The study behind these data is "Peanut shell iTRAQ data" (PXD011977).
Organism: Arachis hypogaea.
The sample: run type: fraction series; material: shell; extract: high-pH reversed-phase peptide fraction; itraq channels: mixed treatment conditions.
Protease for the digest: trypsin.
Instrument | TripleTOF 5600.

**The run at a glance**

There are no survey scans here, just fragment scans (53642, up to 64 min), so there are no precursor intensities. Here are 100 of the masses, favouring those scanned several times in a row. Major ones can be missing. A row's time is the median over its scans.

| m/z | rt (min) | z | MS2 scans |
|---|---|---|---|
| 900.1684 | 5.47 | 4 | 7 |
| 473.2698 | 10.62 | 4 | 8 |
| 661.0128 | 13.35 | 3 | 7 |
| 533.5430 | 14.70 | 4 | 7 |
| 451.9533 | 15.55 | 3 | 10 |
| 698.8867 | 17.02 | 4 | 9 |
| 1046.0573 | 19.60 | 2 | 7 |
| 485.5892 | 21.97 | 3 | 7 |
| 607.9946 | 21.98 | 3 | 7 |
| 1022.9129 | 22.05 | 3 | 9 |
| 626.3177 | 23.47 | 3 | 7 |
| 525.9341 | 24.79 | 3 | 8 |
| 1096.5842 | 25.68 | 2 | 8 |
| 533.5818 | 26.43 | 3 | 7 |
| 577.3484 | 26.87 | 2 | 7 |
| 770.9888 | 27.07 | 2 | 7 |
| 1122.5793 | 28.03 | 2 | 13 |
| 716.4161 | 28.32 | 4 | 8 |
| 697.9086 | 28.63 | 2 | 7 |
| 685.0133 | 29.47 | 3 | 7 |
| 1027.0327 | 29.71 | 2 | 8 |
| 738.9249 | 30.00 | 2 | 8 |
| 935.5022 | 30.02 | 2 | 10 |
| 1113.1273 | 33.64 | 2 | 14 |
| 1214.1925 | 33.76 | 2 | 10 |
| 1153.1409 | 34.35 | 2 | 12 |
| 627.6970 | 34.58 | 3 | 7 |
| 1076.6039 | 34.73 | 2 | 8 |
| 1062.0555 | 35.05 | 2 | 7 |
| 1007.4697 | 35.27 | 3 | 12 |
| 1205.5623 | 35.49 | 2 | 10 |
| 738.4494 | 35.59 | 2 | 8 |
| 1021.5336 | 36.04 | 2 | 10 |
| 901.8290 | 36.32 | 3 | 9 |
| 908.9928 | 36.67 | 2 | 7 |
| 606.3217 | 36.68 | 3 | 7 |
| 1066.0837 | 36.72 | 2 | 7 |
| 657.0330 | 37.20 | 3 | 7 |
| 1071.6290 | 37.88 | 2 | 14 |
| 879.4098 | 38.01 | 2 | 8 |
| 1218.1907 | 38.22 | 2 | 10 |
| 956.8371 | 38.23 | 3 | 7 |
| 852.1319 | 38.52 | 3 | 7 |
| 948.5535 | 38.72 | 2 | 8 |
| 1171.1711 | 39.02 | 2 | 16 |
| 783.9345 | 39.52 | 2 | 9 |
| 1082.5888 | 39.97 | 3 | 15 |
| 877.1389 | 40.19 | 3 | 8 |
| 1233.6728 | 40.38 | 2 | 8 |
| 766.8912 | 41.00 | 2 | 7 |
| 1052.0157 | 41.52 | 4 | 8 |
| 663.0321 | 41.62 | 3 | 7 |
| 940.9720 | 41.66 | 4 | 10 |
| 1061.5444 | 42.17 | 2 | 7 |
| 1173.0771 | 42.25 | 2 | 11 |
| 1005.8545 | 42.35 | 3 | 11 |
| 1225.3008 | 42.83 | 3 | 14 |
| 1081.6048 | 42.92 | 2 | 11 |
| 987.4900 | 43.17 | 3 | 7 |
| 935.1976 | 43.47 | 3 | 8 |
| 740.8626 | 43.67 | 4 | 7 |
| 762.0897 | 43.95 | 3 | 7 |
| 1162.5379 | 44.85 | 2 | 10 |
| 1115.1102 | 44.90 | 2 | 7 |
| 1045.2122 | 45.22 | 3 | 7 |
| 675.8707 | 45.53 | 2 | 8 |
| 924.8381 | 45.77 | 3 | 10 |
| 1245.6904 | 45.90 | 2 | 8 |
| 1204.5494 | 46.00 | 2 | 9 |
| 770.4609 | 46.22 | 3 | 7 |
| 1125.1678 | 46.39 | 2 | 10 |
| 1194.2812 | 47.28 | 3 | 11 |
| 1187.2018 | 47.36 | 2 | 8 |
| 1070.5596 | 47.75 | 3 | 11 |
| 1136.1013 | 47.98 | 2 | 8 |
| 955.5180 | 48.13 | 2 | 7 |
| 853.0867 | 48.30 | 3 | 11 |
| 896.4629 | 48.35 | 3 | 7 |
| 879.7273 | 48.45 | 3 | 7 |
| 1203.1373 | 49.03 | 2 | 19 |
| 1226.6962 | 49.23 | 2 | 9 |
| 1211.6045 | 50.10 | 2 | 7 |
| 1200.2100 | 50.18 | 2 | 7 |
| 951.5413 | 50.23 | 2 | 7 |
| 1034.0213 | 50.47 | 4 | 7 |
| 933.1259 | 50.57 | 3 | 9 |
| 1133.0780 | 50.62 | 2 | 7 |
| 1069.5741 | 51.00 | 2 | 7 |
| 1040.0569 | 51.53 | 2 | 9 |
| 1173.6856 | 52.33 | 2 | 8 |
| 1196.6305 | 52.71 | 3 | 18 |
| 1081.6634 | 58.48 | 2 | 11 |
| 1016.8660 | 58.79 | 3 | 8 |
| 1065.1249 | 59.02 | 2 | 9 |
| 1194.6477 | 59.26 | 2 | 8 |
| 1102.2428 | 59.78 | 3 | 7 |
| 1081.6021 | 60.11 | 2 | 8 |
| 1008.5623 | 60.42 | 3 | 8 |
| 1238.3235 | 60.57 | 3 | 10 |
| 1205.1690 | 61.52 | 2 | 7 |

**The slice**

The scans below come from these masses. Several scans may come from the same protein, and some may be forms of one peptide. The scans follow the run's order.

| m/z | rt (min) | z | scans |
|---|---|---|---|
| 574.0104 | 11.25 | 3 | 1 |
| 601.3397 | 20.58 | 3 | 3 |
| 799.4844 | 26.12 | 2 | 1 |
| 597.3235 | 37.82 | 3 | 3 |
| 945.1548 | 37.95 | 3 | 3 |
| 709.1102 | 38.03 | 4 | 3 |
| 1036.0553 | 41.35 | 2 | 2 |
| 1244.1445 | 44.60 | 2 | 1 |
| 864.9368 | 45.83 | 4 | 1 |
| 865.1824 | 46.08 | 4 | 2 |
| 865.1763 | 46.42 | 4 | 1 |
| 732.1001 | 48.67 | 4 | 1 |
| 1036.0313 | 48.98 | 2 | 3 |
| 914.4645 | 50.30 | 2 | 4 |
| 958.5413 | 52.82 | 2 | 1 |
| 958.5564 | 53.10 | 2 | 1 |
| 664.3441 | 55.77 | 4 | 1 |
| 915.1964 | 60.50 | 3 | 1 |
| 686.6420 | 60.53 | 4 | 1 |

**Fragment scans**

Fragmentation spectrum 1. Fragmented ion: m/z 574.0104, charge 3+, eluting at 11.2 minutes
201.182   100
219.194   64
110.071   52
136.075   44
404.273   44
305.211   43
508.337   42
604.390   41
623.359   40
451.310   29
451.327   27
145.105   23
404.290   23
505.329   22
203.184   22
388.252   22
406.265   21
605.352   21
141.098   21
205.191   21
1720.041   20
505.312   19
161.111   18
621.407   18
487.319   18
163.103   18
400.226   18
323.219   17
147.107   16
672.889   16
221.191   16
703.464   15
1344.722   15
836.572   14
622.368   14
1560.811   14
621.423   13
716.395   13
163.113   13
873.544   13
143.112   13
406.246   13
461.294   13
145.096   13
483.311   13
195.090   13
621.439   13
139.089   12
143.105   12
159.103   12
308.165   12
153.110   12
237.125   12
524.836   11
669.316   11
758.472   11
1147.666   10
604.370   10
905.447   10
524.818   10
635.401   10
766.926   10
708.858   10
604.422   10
Rank 1: (+304.21)-TVVVSTAHGLK(+304.21)
ID confidence: 90%
Competing matches: (+304.21)-TVVVSTAHLGK(+304.21) (5%)
The peaks leave doubt about the order of one residue pair.
Source protein: threonine synthase (Ahy_B08g094345, A0A444Y8N8)
Ions assigned, assuming the first: 110.071 Imm-H, 305.211 whole tag, 604.390 b3, 451.310 y1, 505.329 b2, 406.265 b1, 487.319 b2-H2O, 703.464 b4, 621.423 y3, 873.544 b6-H2O, 758.472 y4

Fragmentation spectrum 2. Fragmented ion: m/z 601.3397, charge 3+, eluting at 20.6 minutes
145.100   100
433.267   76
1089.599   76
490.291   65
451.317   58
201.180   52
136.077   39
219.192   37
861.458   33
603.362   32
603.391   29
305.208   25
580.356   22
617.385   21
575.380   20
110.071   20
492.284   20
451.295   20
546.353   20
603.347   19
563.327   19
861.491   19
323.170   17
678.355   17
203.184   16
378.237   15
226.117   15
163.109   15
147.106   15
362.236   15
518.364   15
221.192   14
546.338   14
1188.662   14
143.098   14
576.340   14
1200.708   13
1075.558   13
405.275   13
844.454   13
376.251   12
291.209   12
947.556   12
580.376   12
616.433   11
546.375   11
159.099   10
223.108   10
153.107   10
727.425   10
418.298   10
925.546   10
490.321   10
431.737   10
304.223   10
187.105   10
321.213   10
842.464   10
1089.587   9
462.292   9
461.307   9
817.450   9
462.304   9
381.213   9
Rank 1: (+304.21)-QLAEDVDFEK(+304.21)
ID confidence: 99%
Competing matches: none close
Source protein: AAA+ ATPase domain-containing protein (Ahy_B07g086498, A0A444YA21)
Ions assigned: 433.267 b1, 451.317 y1, 861.458 b5, 580.356 y2, 617.385 b3, 546.353 b2, 563.327 y2-NH3, 518.364 a2, 1075.558 b7, 405.275 a1, 727.425 y3, 842.464 y4

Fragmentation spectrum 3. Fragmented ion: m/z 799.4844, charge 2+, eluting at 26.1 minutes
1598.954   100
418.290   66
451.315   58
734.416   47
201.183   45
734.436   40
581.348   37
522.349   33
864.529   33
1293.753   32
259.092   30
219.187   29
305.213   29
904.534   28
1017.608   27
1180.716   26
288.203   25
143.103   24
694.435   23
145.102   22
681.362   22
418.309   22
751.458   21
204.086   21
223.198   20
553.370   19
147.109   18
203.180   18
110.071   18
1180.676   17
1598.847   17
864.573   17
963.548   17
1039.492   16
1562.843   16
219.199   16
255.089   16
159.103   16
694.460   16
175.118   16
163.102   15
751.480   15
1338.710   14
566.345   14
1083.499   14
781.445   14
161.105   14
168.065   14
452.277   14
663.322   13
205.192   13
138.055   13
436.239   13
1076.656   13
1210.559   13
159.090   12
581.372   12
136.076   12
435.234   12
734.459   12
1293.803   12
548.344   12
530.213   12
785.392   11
Rank 1: (+304.21)-LYIGLPDAK(+304.21)
ID confidence: 99%
Competing matches: none close
Source protein: AAA+ ATPase domain-containing protein (Ahy_B07g086498, A0A444YA21)
Ions assigned: 418.290 b1, 451.315 y1, 734.436 y4, 581.348 b2, 522.349 y2, 864.529 b5, 904.534 y6, 1017.608 y7, 694.435 b3, 751.458 b4, 553.370 a2, 1180.676 y8, 136.076 Imm-Y

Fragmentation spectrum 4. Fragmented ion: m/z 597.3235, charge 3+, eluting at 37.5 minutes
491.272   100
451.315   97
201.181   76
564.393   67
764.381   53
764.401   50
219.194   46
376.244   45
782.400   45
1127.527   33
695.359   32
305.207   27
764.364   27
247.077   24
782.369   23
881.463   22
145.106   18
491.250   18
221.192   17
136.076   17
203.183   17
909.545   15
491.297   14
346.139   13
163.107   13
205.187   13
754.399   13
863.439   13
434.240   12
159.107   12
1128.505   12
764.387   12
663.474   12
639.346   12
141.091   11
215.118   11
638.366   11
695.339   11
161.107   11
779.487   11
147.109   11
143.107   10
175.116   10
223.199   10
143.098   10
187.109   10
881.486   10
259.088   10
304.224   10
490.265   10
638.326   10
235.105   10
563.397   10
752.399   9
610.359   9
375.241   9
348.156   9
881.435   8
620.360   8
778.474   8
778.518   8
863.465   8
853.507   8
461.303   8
Rank 1: (+304.21)-ADFGSVMDVLK(+304.21)
ID confidence: 99%
Competing matches: none close
Source protein: threonine synthase (Ahy_B08g094345, A0A444Y8N8)
Ions assigned: 491.272 b2, 451.315 y1, 564.393 y2, 376.244 b1, 782.400 b5, 1127.527 b8, 695.359 b4, 881.463 b6, 909.545 y5, 346.139 VMD internal, 754.399 a5, 764.387 b5-H2O, 663.474 y3, 610.359 a3, 863.465 b6-H2O

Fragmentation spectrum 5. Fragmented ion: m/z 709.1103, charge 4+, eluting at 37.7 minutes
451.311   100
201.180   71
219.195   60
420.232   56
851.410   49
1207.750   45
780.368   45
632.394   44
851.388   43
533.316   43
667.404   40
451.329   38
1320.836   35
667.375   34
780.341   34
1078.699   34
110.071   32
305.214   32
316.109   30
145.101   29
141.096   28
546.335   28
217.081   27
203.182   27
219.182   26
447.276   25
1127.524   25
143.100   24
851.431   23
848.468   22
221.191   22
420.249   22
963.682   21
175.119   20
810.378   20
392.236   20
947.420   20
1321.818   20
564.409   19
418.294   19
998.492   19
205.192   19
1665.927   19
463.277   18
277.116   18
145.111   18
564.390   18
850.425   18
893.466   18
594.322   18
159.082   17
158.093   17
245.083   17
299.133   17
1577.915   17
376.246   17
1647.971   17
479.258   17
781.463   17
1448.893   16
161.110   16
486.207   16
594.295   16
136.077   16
Rank 1: (+304.21)-SSDGEAFEVDEAVALESQTIK(+304.21)
ID confidence: 90%
Competing matches: none close
Source protein: SKP1-like protein (Ahy_B01g051516, A0A445AM25)
Ions assigned: 451.311 y1, 851.410 b6, 780.368 b5, 305.214 whole tag, 1127.524 b8, 564.409 y2, 998.492 b7, 594.295 b3

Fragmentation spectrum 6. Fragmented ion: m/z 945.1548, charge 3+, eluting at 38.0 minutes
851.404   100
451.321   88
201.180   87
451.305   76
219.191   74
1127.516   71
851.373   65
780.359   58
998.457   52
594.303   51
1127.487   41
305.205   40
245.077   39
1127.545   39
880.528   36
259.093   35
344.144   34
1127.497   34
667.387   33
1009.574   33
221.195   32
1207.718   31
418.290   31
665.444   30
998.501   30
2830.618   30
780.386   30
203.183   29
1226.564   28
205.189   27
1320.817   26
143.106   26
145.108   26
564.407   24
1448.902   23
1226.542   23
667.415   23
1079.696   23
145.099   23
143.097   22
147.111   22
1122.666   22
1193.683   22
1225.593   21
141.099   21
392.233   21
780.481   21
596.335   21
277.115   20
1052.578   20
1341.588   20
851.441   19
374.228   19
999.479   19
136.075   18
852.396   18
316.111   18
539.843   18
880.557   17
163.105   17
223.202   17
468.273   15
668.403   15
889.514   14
The same neutral mass as scan 5, at another charge and at about the same time. The peaks in common include scan 5's b3, b5, b6, b8, y1 and y2.
Rank 1: (+304.21)-SSDGEAFEVDEAVALESQTIK(+304.21)
ID confidence: 99%
Competing matches: none close
Source protein: SKP1-like protein (Ahy_B01g051516, A0A445AM25)
Ions assigned: 851.404 b6, 451.321 y1, 1127.516 b8, 780.359 b5, 998.457 b7, 594.303 b3, 880.528 y5, 344.144 EVD internal, 1009.574 y6, 665.444 y3, 1226.564 b9, 564.407 y2, 1122.666 y7, 1193.683 y8, 1341.588 b10, 316.111 DEA internal

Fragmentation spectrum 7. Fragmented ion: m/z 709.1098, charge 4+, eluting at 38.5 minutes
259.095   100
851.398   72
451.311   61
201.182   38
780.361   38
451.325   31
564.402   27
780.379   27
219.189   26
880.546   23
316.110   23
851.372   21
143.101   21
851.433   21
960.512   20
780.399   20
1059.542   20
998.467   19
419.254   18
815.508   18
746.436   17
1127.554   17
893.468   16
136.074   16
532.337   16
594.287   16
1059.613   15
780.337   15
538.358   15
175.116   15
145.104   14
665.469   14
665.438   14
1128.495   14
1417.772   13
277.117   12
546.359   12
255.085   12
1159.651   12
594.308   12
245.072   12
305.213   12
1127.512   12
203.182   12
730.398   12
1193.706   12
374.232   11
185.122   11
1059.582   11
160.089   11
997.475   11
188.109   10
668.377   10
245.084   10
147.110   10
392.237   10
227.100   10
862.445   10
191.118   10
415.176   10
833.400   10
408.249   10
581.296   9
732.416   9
The same precursor as scan 5. The peaks in common include scan 5's b3, b5, b6, b8 and y2.
Rank 1: (+304.21)-SSDGEAFEVDEAVALESQTIK(+304.21)
ID confidence: 99%
Competing matches: none close
Source protein: SKP1-like protein (Ahy_B01g051516, A0A445AM25)
Ions assigned: 851.398 b6, 780.361 b5, 451.325 y1, 564.402 y2, 880.546 y5, 316.110 DEA internal, 998.467 b7, 665.438 y3, 594.308 b3, 305.213 whole tag, 1127.512 b8, 1193.706 y8, 392.237 b1, 833.400 b6-H2O

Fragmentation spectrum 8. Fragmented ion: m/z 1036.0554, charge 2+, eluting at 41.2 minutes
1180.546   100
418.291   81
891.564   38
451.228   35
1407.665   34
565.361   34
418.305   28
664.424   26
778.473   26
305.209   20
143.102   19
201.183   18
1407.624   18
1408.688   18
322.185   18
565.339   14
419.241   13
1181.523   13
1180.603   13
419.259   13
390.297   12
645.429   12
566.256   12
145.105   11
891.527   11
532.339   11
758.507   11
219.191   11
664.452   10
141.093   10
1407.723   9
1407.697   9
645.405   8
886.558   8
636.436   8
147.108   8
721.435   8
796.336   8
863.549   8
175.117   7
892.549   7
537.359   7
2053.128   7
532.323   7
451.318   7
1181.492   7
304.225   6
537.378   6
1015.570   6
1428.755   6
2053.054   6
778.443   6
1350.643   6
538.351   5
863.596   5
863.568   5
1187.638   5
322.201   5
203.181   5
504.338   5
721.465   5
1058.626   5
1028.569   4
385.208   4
Rank 1: (+304.21)-IFVGGIPSTVTEDEFR
ID confidence: 99%
Competing matches: none close
Source protein: RRM domain-containing protein (Ahy_B05g074493, A0A444YZC7)
Ions assigned: 1180.546 y10, 418.291 b1, 891.564 b6, 451.228 y3, 1407.665 y13, 565.361 b2, 664.424 b3, 778.473 b5, 305.209 whole tag, 322.185 y2, 390.297 a1, 566.256 y4, 636.436 a3, 796.336 y6, 175.117 y1, 537.378 a2, 1350.643 y12, 721.465 b4, 385.208 PSTV internal

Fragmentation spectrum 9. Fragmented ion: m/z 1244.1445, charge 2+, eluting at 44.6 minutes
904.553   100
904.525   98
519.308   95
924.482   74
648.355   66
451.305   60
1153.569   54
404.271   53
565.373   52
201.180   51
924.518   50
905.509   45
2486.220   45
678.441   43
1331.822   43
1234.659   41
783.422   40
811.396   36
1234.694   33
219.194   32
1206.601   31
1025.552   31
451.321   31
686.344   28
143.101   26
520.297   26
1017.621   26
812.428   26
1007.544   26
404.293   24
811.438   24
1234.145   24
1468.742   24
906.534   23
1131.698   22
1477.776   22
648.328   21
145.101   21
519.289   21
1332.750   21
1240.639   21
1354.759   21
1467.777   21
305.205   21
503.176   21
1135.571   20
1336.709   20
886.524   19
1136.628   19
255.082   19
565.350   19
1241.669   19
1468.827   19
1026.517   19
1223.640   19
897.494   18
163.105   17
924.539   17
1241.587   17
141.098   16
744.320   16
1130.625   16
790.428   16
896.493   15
Rank 1: (+304.21)-SQQTRAPATASSAAAAPITPER selected as M+1
ID confidence: 60%
Competing matches: none close
Source protein: RRM domain-containing protein (Ahy_B05g074493, A0A444YZC7), if the peptide is right
Ions assigned: 648.355 b3, 1153.569 y12-NH3, 905.509 b5, 1234.659 prec-H2O^2, 783.422 y7, 520.297 b2, 1241.669 y13, 1223.640 y13-H2O

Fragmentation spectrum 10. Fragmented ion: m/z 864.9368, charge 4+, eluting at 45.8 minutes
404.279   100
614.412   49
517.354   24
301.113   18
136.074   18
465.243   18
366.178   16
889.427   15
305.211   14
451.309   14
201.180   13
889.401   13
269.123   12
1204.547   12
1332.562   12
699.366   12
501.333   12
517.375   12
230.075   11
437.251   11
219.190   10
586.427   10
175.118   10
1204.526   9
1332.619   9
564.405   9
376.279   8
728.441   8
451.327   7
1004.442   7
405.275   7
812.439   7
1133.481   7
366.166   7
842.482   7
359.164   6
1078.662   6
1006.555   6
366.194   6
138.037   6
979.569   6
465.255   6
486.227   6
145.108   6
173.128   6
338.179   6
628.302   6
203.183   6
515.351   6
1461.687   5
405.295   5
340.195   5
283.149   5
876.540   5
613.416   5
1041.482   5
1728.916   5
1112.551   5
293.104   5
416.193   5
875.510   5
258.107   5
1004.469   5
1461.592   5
Rank 1: (+304.21)-VIPNFMC(+57.02)QGGDFTAGNGTGGESIYDIK(+304.21)
ID confidence: 85%
Competing matches: none close
Source protein: Peptidyl-prolyl cis-trans isomerase (Ahy_A09g041385, A0A445BCL3)
Ions assigned: 404.279 b1, 614.412 b3, 136.074 Imm-Y, 305.211 whole tag, 517.375 b2, 230.075 GGD internal, 586.427 a3, 564.405 y2, 376.279 a1, 451.327 y1, 842.482 y4, 1006.555 b6, 1461.687 y25-H2O^2, 875.510 b5

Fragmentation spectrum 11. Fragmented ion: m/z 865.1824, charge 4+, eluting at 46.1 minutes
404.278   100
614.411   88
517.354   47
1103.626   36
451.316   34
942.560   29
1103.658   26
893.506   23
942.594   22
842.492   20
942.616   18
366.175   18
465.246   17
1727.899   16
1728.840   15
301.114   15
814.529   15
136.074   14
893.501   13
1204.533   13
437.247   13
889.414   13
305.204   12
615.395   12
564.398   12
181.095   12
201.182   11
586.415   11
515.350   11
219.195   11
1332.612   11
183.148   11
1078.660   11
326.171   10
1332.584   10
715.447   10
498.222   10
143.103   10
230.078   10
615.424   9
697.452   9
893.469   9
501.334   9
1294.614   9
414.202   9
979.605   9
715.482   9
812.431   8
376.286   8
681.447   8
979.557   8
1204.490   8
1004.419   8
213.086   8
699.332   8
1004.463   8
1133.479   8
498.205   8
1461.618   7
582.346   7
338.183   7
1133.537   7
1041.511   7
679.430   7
Rank 1: (+304.21)-VIPNFMC(+57.02)QGGDFTAGNGTGGESIYDIK(+304.21) selected as M+1
ID confidence: 30%
Competing matches: (+304.21)-VIPNFMC(+57.02)QGGDFTAGN(+0.98)GTGGESIYDIK(+304.21) (25%)
Either deamidation, or the instrument picked a heavier isotope.
Source protein: Peptidyl-prolyl cis-trans isomerase (Ahy_A09g041385, A0A445BCL3), if the peptide is right
Ions assigned, assuming the first: 404.278 b1, 614.411 b3, 517.354 b2, 451.316 y1, 842.492 y4, 1728.840 prec^2, 136.074 Imm-Y, 564.398 y2, 586.415 a3, 230.078 GGD internal, 376.286 a1, 679.430 y3

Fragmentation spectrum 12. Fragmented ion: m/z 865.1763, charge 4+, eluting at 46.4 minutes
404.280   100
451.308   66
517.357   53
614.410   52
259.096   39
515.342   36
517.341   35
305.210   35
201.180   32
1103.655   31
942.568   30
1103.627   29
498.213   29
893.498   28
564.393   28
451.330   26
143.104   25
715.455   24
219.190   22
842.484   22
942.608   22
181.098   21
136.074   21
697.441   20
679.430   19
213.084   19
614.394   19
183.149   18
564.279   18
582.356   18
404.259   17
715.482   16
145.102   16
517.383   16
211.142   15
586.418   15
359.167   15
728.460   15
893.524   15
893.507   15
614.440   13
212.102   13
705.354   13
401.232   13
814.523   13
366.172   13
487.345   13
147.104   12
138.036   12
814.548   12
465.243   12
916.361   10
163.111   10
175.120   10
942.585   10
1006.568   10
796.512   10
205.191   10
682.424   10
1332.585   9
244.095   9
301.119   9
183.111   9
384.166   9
Rank 1: (+304.21)-VIPNFMC(+57.02)QGGDFTAGN(+0.98)GTGGESIYDIK(+304.21)
ID confidence: 50%
Competing matches: (+304.21)-VIPNFMC(+57.02)QGGDFTAGNGTGGESIYDIK(+304.21) selected as M+1 (35%)
Either deamidation, or the instrument picked a heavier isotope.
Source protein: Peptidyl-prolyl cis-trans isomerase (Ahy_A09g041385, A0A445BCL3)
Ions assigned, assuming the first: 404.280 b1, 451.308 y1, 517.357 b2, 614.410 b3, 305.210 whole tag, 564.393 y2, 842.484 y4, 136.074 Imm-Y, 679.430 y3, 586.418 a3, 359.167 PNF internal, 728.460 b4, 1006.568 b6

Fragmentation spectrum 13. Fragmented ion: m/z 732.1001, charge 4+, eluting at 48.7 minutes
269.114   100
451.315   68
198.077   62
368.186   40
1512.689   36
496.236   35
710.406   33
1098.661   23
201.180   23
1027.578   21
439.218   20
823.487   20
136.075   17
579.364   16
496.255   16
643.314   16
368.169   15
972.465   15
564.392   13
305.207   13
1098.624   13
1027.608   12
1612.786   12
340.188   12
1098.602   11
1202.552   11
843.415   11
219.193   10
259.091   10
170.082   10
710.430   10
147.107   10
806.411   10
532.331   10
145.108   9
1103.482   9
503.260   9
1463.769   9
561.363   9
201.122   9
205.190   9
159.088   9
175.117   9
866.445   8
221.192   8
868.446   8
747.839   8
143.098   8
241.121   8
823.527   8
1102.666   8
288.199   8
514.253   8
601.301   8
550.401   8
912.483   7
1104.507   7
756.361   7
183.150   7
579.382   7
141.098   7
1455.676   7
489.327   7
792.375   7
Rank 1: unknown

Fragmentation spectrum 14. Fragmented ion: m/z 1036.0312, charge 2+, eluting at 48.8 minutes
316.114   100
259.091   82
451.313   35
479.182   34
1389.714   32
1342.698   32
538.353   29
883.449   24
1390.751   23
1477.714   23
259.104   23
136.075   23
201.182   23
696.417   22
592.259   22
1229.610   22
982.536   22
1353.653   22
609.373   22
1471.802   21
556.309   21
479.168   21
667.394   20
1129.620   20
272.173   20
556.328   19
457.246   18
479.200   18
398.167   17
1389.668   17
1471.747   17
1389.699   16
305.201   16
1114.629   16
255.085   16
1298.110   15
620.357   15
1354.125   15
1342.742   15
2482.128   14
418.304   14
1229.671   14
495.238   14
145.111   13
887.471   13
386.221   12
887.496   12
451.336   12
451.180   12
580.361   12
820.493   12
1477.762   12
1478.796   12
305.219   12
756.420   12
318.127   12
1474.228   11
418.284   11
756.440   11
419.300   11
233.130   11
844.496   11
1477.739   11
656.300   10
Rank 1: AGELSAAELDNLMTVVANPR
ID confidence: 90%
Competing matches: none close
Source protein: 40S ribosomal protein S18 (Ahy_A09g041659, A0A445BDE3)
Ions assigned: 1342.698 y12, 1229.610 y11, 982.536 y9-H2O, 272.173 y2, 556.328 y5, 457.246 y4, 1471.747 y13, 887.471 y8, 386.221 y3, 756.440 y7

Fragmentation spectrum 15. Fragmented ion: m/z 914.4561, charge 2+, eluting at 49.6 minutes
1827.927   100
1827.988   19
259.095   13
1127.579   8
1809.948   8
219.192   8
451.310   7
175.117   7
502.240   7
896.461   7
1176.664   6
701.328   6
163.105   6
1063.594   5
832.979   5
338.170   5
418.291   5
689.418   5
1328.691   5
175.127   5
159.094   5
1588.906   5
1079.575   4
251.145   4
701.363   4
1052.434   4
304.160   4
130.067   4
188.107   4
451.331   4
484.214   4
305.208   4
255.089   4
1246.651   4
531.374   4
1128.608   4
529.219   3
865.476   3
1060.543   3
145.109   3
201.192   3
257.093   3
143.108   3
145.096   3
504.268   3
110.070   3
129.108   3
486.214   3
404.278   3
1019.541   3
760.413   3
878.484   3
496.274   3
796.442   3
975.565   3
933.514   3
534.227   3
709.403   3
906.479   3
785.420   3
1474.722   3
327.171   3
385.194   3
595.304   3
Rank 1: unknown

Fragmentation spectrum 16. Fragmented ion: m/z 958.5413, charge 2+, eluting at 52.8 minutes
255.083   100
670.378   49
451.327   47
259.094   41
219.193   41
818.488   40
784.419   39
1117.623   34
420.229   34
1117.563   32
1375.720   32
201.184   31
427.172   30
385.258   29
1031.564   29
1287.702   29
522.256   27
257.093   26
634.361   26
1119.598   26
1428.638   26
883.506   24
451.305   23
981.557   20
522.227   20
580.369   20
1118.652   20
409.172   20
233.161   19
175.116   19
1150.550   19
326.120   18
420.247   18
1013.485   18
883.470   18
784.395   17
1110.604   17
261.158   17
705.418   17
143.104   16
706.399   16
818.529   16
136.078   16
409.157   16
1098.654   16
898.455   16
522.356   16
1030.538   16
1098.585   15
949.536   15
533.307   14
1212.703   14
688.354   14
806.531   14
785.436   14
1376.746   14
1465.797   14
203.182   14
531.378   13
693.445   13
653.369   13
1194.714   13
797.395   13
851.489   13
Rank 1: (+304.21)-DLTAIYEILEK(+304.21)
ID confidence: 99%
Competing matches: none close
Source protein: non-specific serine/threonine protein kinase (Ahy_A08g039125, A0A445BVR8)
Ions assigned: 451.327 y1, 818.488 b5, 634.361 b3, 981.557 b6, 580.369 y2, 420.247 b1, 1110.604 b7, 705.418 b4, 136.078 Imm-Y, 1098.654 y6, 806.531 y4, 1465.797 b10, 693.445 y3, 1194.714 y7-NH3

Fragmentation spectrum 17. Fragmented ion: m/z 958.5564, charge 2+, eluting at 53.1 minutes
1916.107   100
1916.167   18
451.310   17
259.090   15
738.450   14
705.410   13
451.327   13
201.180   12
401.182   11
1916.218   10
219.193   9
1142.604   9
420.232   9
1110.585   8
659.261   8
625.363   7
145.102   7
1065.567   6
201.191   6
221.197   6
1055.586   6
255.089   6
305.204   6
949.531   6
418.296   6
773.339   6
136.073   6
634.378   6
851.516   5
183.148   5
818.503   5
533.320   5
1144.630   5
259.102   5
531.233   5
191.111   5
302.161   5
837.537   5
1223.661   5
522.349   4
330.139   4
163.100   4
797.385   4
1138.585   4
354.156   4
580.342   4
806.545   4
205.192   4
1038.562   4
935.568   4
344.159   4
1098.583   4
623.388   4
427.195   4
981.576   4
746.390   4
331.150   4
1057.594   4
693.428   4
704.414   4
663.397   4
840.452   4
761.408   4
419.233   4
The same precursor as scan 16 and at about the same time. Recurring here: that scan's b4, b5 and b7.
Rank 1: (+304.21)-DLTAIYEILEK(+304.21)
ID confidence: 99%
Competing matches: none close
Source protein: non-specific serine/threonine protein kinase (Ahy_A08g039125, A0A445BVR8)
Ions assigned: 1916.107 prec, 451.310 y1, 705.410 b4, 420.232 b1, 1110.585 b7, 136.073 Imm-Y, 634.378 b3, 818.503 b5, 533.320 b2, 1223.661 b8, 935.568 y5, 693.428 y3

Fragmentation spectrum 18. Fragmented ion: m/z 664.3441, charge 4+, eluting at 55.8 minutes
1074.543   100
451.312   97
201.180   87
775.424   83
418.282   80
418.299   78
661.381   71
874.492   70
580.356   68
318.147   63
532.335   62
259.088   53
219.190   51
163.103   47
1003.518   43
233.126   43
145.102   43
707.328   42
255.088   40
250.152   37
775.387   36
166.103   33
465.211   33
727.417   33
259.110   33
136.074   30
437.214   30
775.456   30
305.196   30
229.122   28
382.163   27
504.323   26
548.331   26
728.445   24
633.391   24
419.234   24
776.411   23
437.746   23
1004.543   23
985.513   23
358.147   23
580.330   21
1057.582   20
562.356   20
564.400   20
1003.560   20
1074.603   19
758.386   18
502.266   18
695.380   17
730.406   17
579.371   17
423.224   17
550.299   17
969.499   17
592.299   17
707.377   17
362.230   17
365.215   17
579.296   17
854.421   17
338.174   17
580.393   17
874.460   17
Rank 1: (+304.21)-INENVEAPYGFLEFFEK(+304.21)
ID confidence: 99%
Competing matches: none close
Source protein: Bet v I/Major latex protein domain-containing protein (Ahy_B07g088139, A0A444YDS6)
Ions assigned: 1074.543 b7, 451.312 y1, 775.424 b4, 418.299 b1, 661.381 b3, 874.492 b5, 580.356 y2, 532.335 b2, 1003.518 b6, 465.211 PYGF internal, 727.417 y3, 136.074 Imm-Y, 633.391 a3, 437.746 y4^2, 985.513 b6-H2O, 562.356 y2-H2O, 1003.560 y5, 758.386 b4-NH3, 502.266 y5^2, 550.299 y6-NH3^2

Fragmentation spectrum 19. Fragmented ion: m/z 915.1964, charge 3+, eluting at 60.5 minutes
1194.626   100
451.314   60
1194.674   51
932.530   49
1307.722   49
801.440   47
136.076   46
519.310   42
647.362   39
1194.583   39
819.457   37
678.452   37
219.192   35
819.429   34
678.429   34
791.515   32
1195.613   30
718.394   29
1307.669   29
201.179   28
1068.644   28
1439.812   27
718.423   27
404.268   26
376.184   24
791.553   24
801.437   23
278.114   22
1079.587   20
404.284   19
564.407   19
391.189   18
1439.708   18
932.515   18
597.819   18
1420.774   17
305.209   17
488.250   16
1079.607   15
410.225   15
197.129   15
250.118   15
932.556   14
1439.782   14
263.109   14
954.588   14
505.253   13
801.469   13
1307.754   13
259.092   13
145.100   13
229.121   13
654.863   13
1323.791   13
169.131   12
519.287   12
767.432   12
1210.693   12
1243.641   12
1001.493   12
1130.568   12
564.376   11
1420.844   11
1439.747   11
Rank 1: (+304.21)-VDQATLFDLILAANYLNIK(+304.21)
ID confidence: 99%
Competing matches: none close
Source protein: SKP1-like protein (Ahy_B01g051516, A0A445AM25)
Ions assigned: 1194.626 b8, 451.314 y1, 932.530 b6, 1307.722 b9, 801.440 b5-H2O, 136.076 Imm-Y, 519.310 b2, 647.362 b3, 819.457 b5, 678.452 y3, 791.515 y4, 718.394 b4, 1068.644 y6, 376.184 LFD internal, 278.114 NY internal, 404.284 b1, 564.407 y2, 1420.774 b10, 305.209 whole tag, 1079.607 b7, 250.118 NY-CO internal, 954.588 y5, 1323.791 y9, 1210.693 y8

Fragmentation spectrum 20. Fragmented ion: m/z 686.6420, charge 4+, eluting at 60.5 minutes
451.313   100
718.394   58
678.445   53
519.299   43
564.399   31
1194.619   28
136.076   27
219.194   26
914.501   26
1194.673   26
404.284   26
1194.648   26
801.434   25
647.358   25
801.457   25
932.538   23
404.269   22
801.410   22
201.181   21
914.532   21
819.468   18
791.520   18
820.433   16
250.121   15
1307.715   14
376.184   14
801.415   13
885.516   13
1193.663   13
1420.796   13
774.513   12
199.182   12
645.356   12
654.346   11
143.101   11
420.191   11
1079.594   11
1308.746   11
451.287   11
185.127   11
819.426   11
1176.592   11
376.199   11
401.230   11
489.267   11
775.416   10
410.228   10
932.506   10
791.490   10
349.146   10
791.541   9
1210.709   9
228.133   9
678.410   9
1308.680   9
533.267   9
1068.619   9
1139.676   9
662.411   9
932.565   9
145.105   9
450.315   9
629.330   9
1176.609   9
Same neutral mass as scan 19, at another charge and at about the same time. Shared peaks include that scan's b8, b9, b10, y1, y2, y3, y4 and y8.
Rank 1: (+304.21)-VDQATLFDLILAANYLNIK(+304.21)
ID confidence: 99%
Competing matches: none close
Source protein: SKP1-like protein (Ahy_B01g051516, A0A445AM25)
Ions assigned: 451.313 y1, 718.394 b4, 678.445 y3, 519.299 b2, 564.399 y2, 1194.619 b8, 136.076 Imm-Y, 404.284 b1, 801.434 b5-H2O, 647.358 b3, 932.538 b6, 914.532 b6-H2O, 819.468 b5, 791.520 y4, 1307.715 b9, 376.184 LFD internal, 1193.663 y8-NH3, 1420.796 b10, 774.513 y4-NH3, 1079.594 b7, 185.127 LA internal, 489.267 LFDL internal, 1210.709 y8, 228.133 LN internal, 1068.619 y6, 1139.676 y7, 662.411 y9^2, 1176.609 b8-H2O

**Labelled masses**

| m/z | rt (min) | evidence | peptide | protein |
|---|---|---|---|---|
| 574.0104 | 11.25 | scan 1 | (+304.21)-TVVVSTAHGLK(+304.21) | threonine synthase (A0A444Y8N8) |
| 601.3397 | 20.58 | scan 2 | (+304.21)-QLAEDVDFEK(+304.21) | AAA+ ATPase domain-containing protein (A0A444YA21) |
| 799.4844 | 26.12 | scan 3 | (+304.21)-LYIGLPDAK(+304.21) | AAA+ ATPase domain-containing protein (A0A444YA21) |
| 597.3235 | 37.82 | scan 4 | (+304.21)-ADFGSVMDVLK(+304.21) | threonine synthase (A0A444Y8N8) |
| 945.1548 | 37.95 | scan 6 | (+304.21)-SSDGEAFEVDEAVALESQTIK(+304.21) | SKP1-like protein (A0A445AM25) |
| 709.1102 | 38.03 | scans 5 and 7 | (+304.21)-SSDGEAFEVDEAVALESQTIK(+304.21) | SKP1-like protein (A0A445AM25) |
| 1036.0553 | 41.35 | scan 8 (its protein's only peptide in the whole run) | (+304.21)-IFVGGIPSTVTEDEFR | RRM domain-containing protein (A0A444YZC7) (rests on one peptide) |
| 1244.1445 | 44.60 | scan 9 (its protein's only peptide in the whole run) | (+304.21)-SQQTRAPATASSAAAAPITPER selected as M+1 (uncertain) | RRM domain-containing protein (A0A444YZC7), if the peptide is right (rests on one peptide) |
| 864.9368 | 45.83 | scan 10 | (+304.21)-VIPNFMC(+57.02)QGGDFTAGNGTGGESIYDIK(+304.21) | Peptidyl-prolyl cis-trans isomerase (A0A445BCL3) |
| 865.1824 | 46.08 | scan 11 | (+304.21)-VIPNFMC(+57.02)QGGDFTAGNGTGGESIYDIK(+304.21) selected as M+1 (only a guess) | Peptidyl-prolyl cis-trans isomerase (A0A445BCL3), if the peptide is right |
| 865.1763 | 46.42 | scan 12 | (+304.21)-VIPNFMC(+57.02)QGGDFTAGN(+0.98)GTGGESIYDIK(+304.21) (uncertain) | Peptidyl-prolyl cis-trans isomerase (A0A445BCL3) |
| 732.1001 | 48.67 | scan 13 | not assigned | - |
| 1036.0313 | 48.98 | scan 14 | AGELSAAELDNLMTVVANPR | 40S ribosomal protein S18 (A0A445BDE3) |
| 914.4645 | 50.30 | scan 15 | not assigned | - |
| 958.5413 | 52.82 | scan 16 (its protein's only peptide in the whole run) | (+304.21)-DLTAIYEILEK(+304.21) | non-specific serine/threonine protein kinase (A0A445BVR8) (rests on one peptide) |
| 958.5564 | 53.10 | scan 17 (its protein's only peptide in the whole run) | (+304.21)-DLTAIYEILEK(+304.21) | non-specific serine/threonine protein kinase (A0A445BVR8) (rests on one peptide) |
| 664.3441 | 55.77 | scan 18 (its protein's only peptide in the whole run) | (+304.21)-INENVEAPYGFLEFFEK(+304.21) | Bet v I/Major latex protein domain-containing protein (A0A444YDS6) (rests on one peptide) |
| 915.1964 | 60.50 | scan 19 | (+304.21)-VDQATLFDLILAANYLNIK(+304.21) | SKP1-like protein (A0A445AM25) |
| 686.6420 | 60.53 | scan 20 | (+304.21)-VDQATLFDLILAANYLNIK(+304.21) | SKP1-like protein (A0A445AM25) |

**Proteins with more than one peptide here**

- Scans 1 and 4: 2 peptides of threonine synthase (Ahy_B08g094345, A0A444Y8N8). These scans cover residues 459-469 and 498-508 of its 518 residues.
- Scans 2 and 3: 2 peptides of AAA+ ATPase domain-containing protein (Ahy_B07g086498, A0A444YA21). These scans cover residues 662-670 and 684-693 of its 1008 residues.
- Scans 5, 6, 7, 19 and 20: 2 peptides of SKP1-like protein (Ahy_B01g051516, A0A445AM25). These scans cover residues 11-31 and 88-106 of its 155 residues.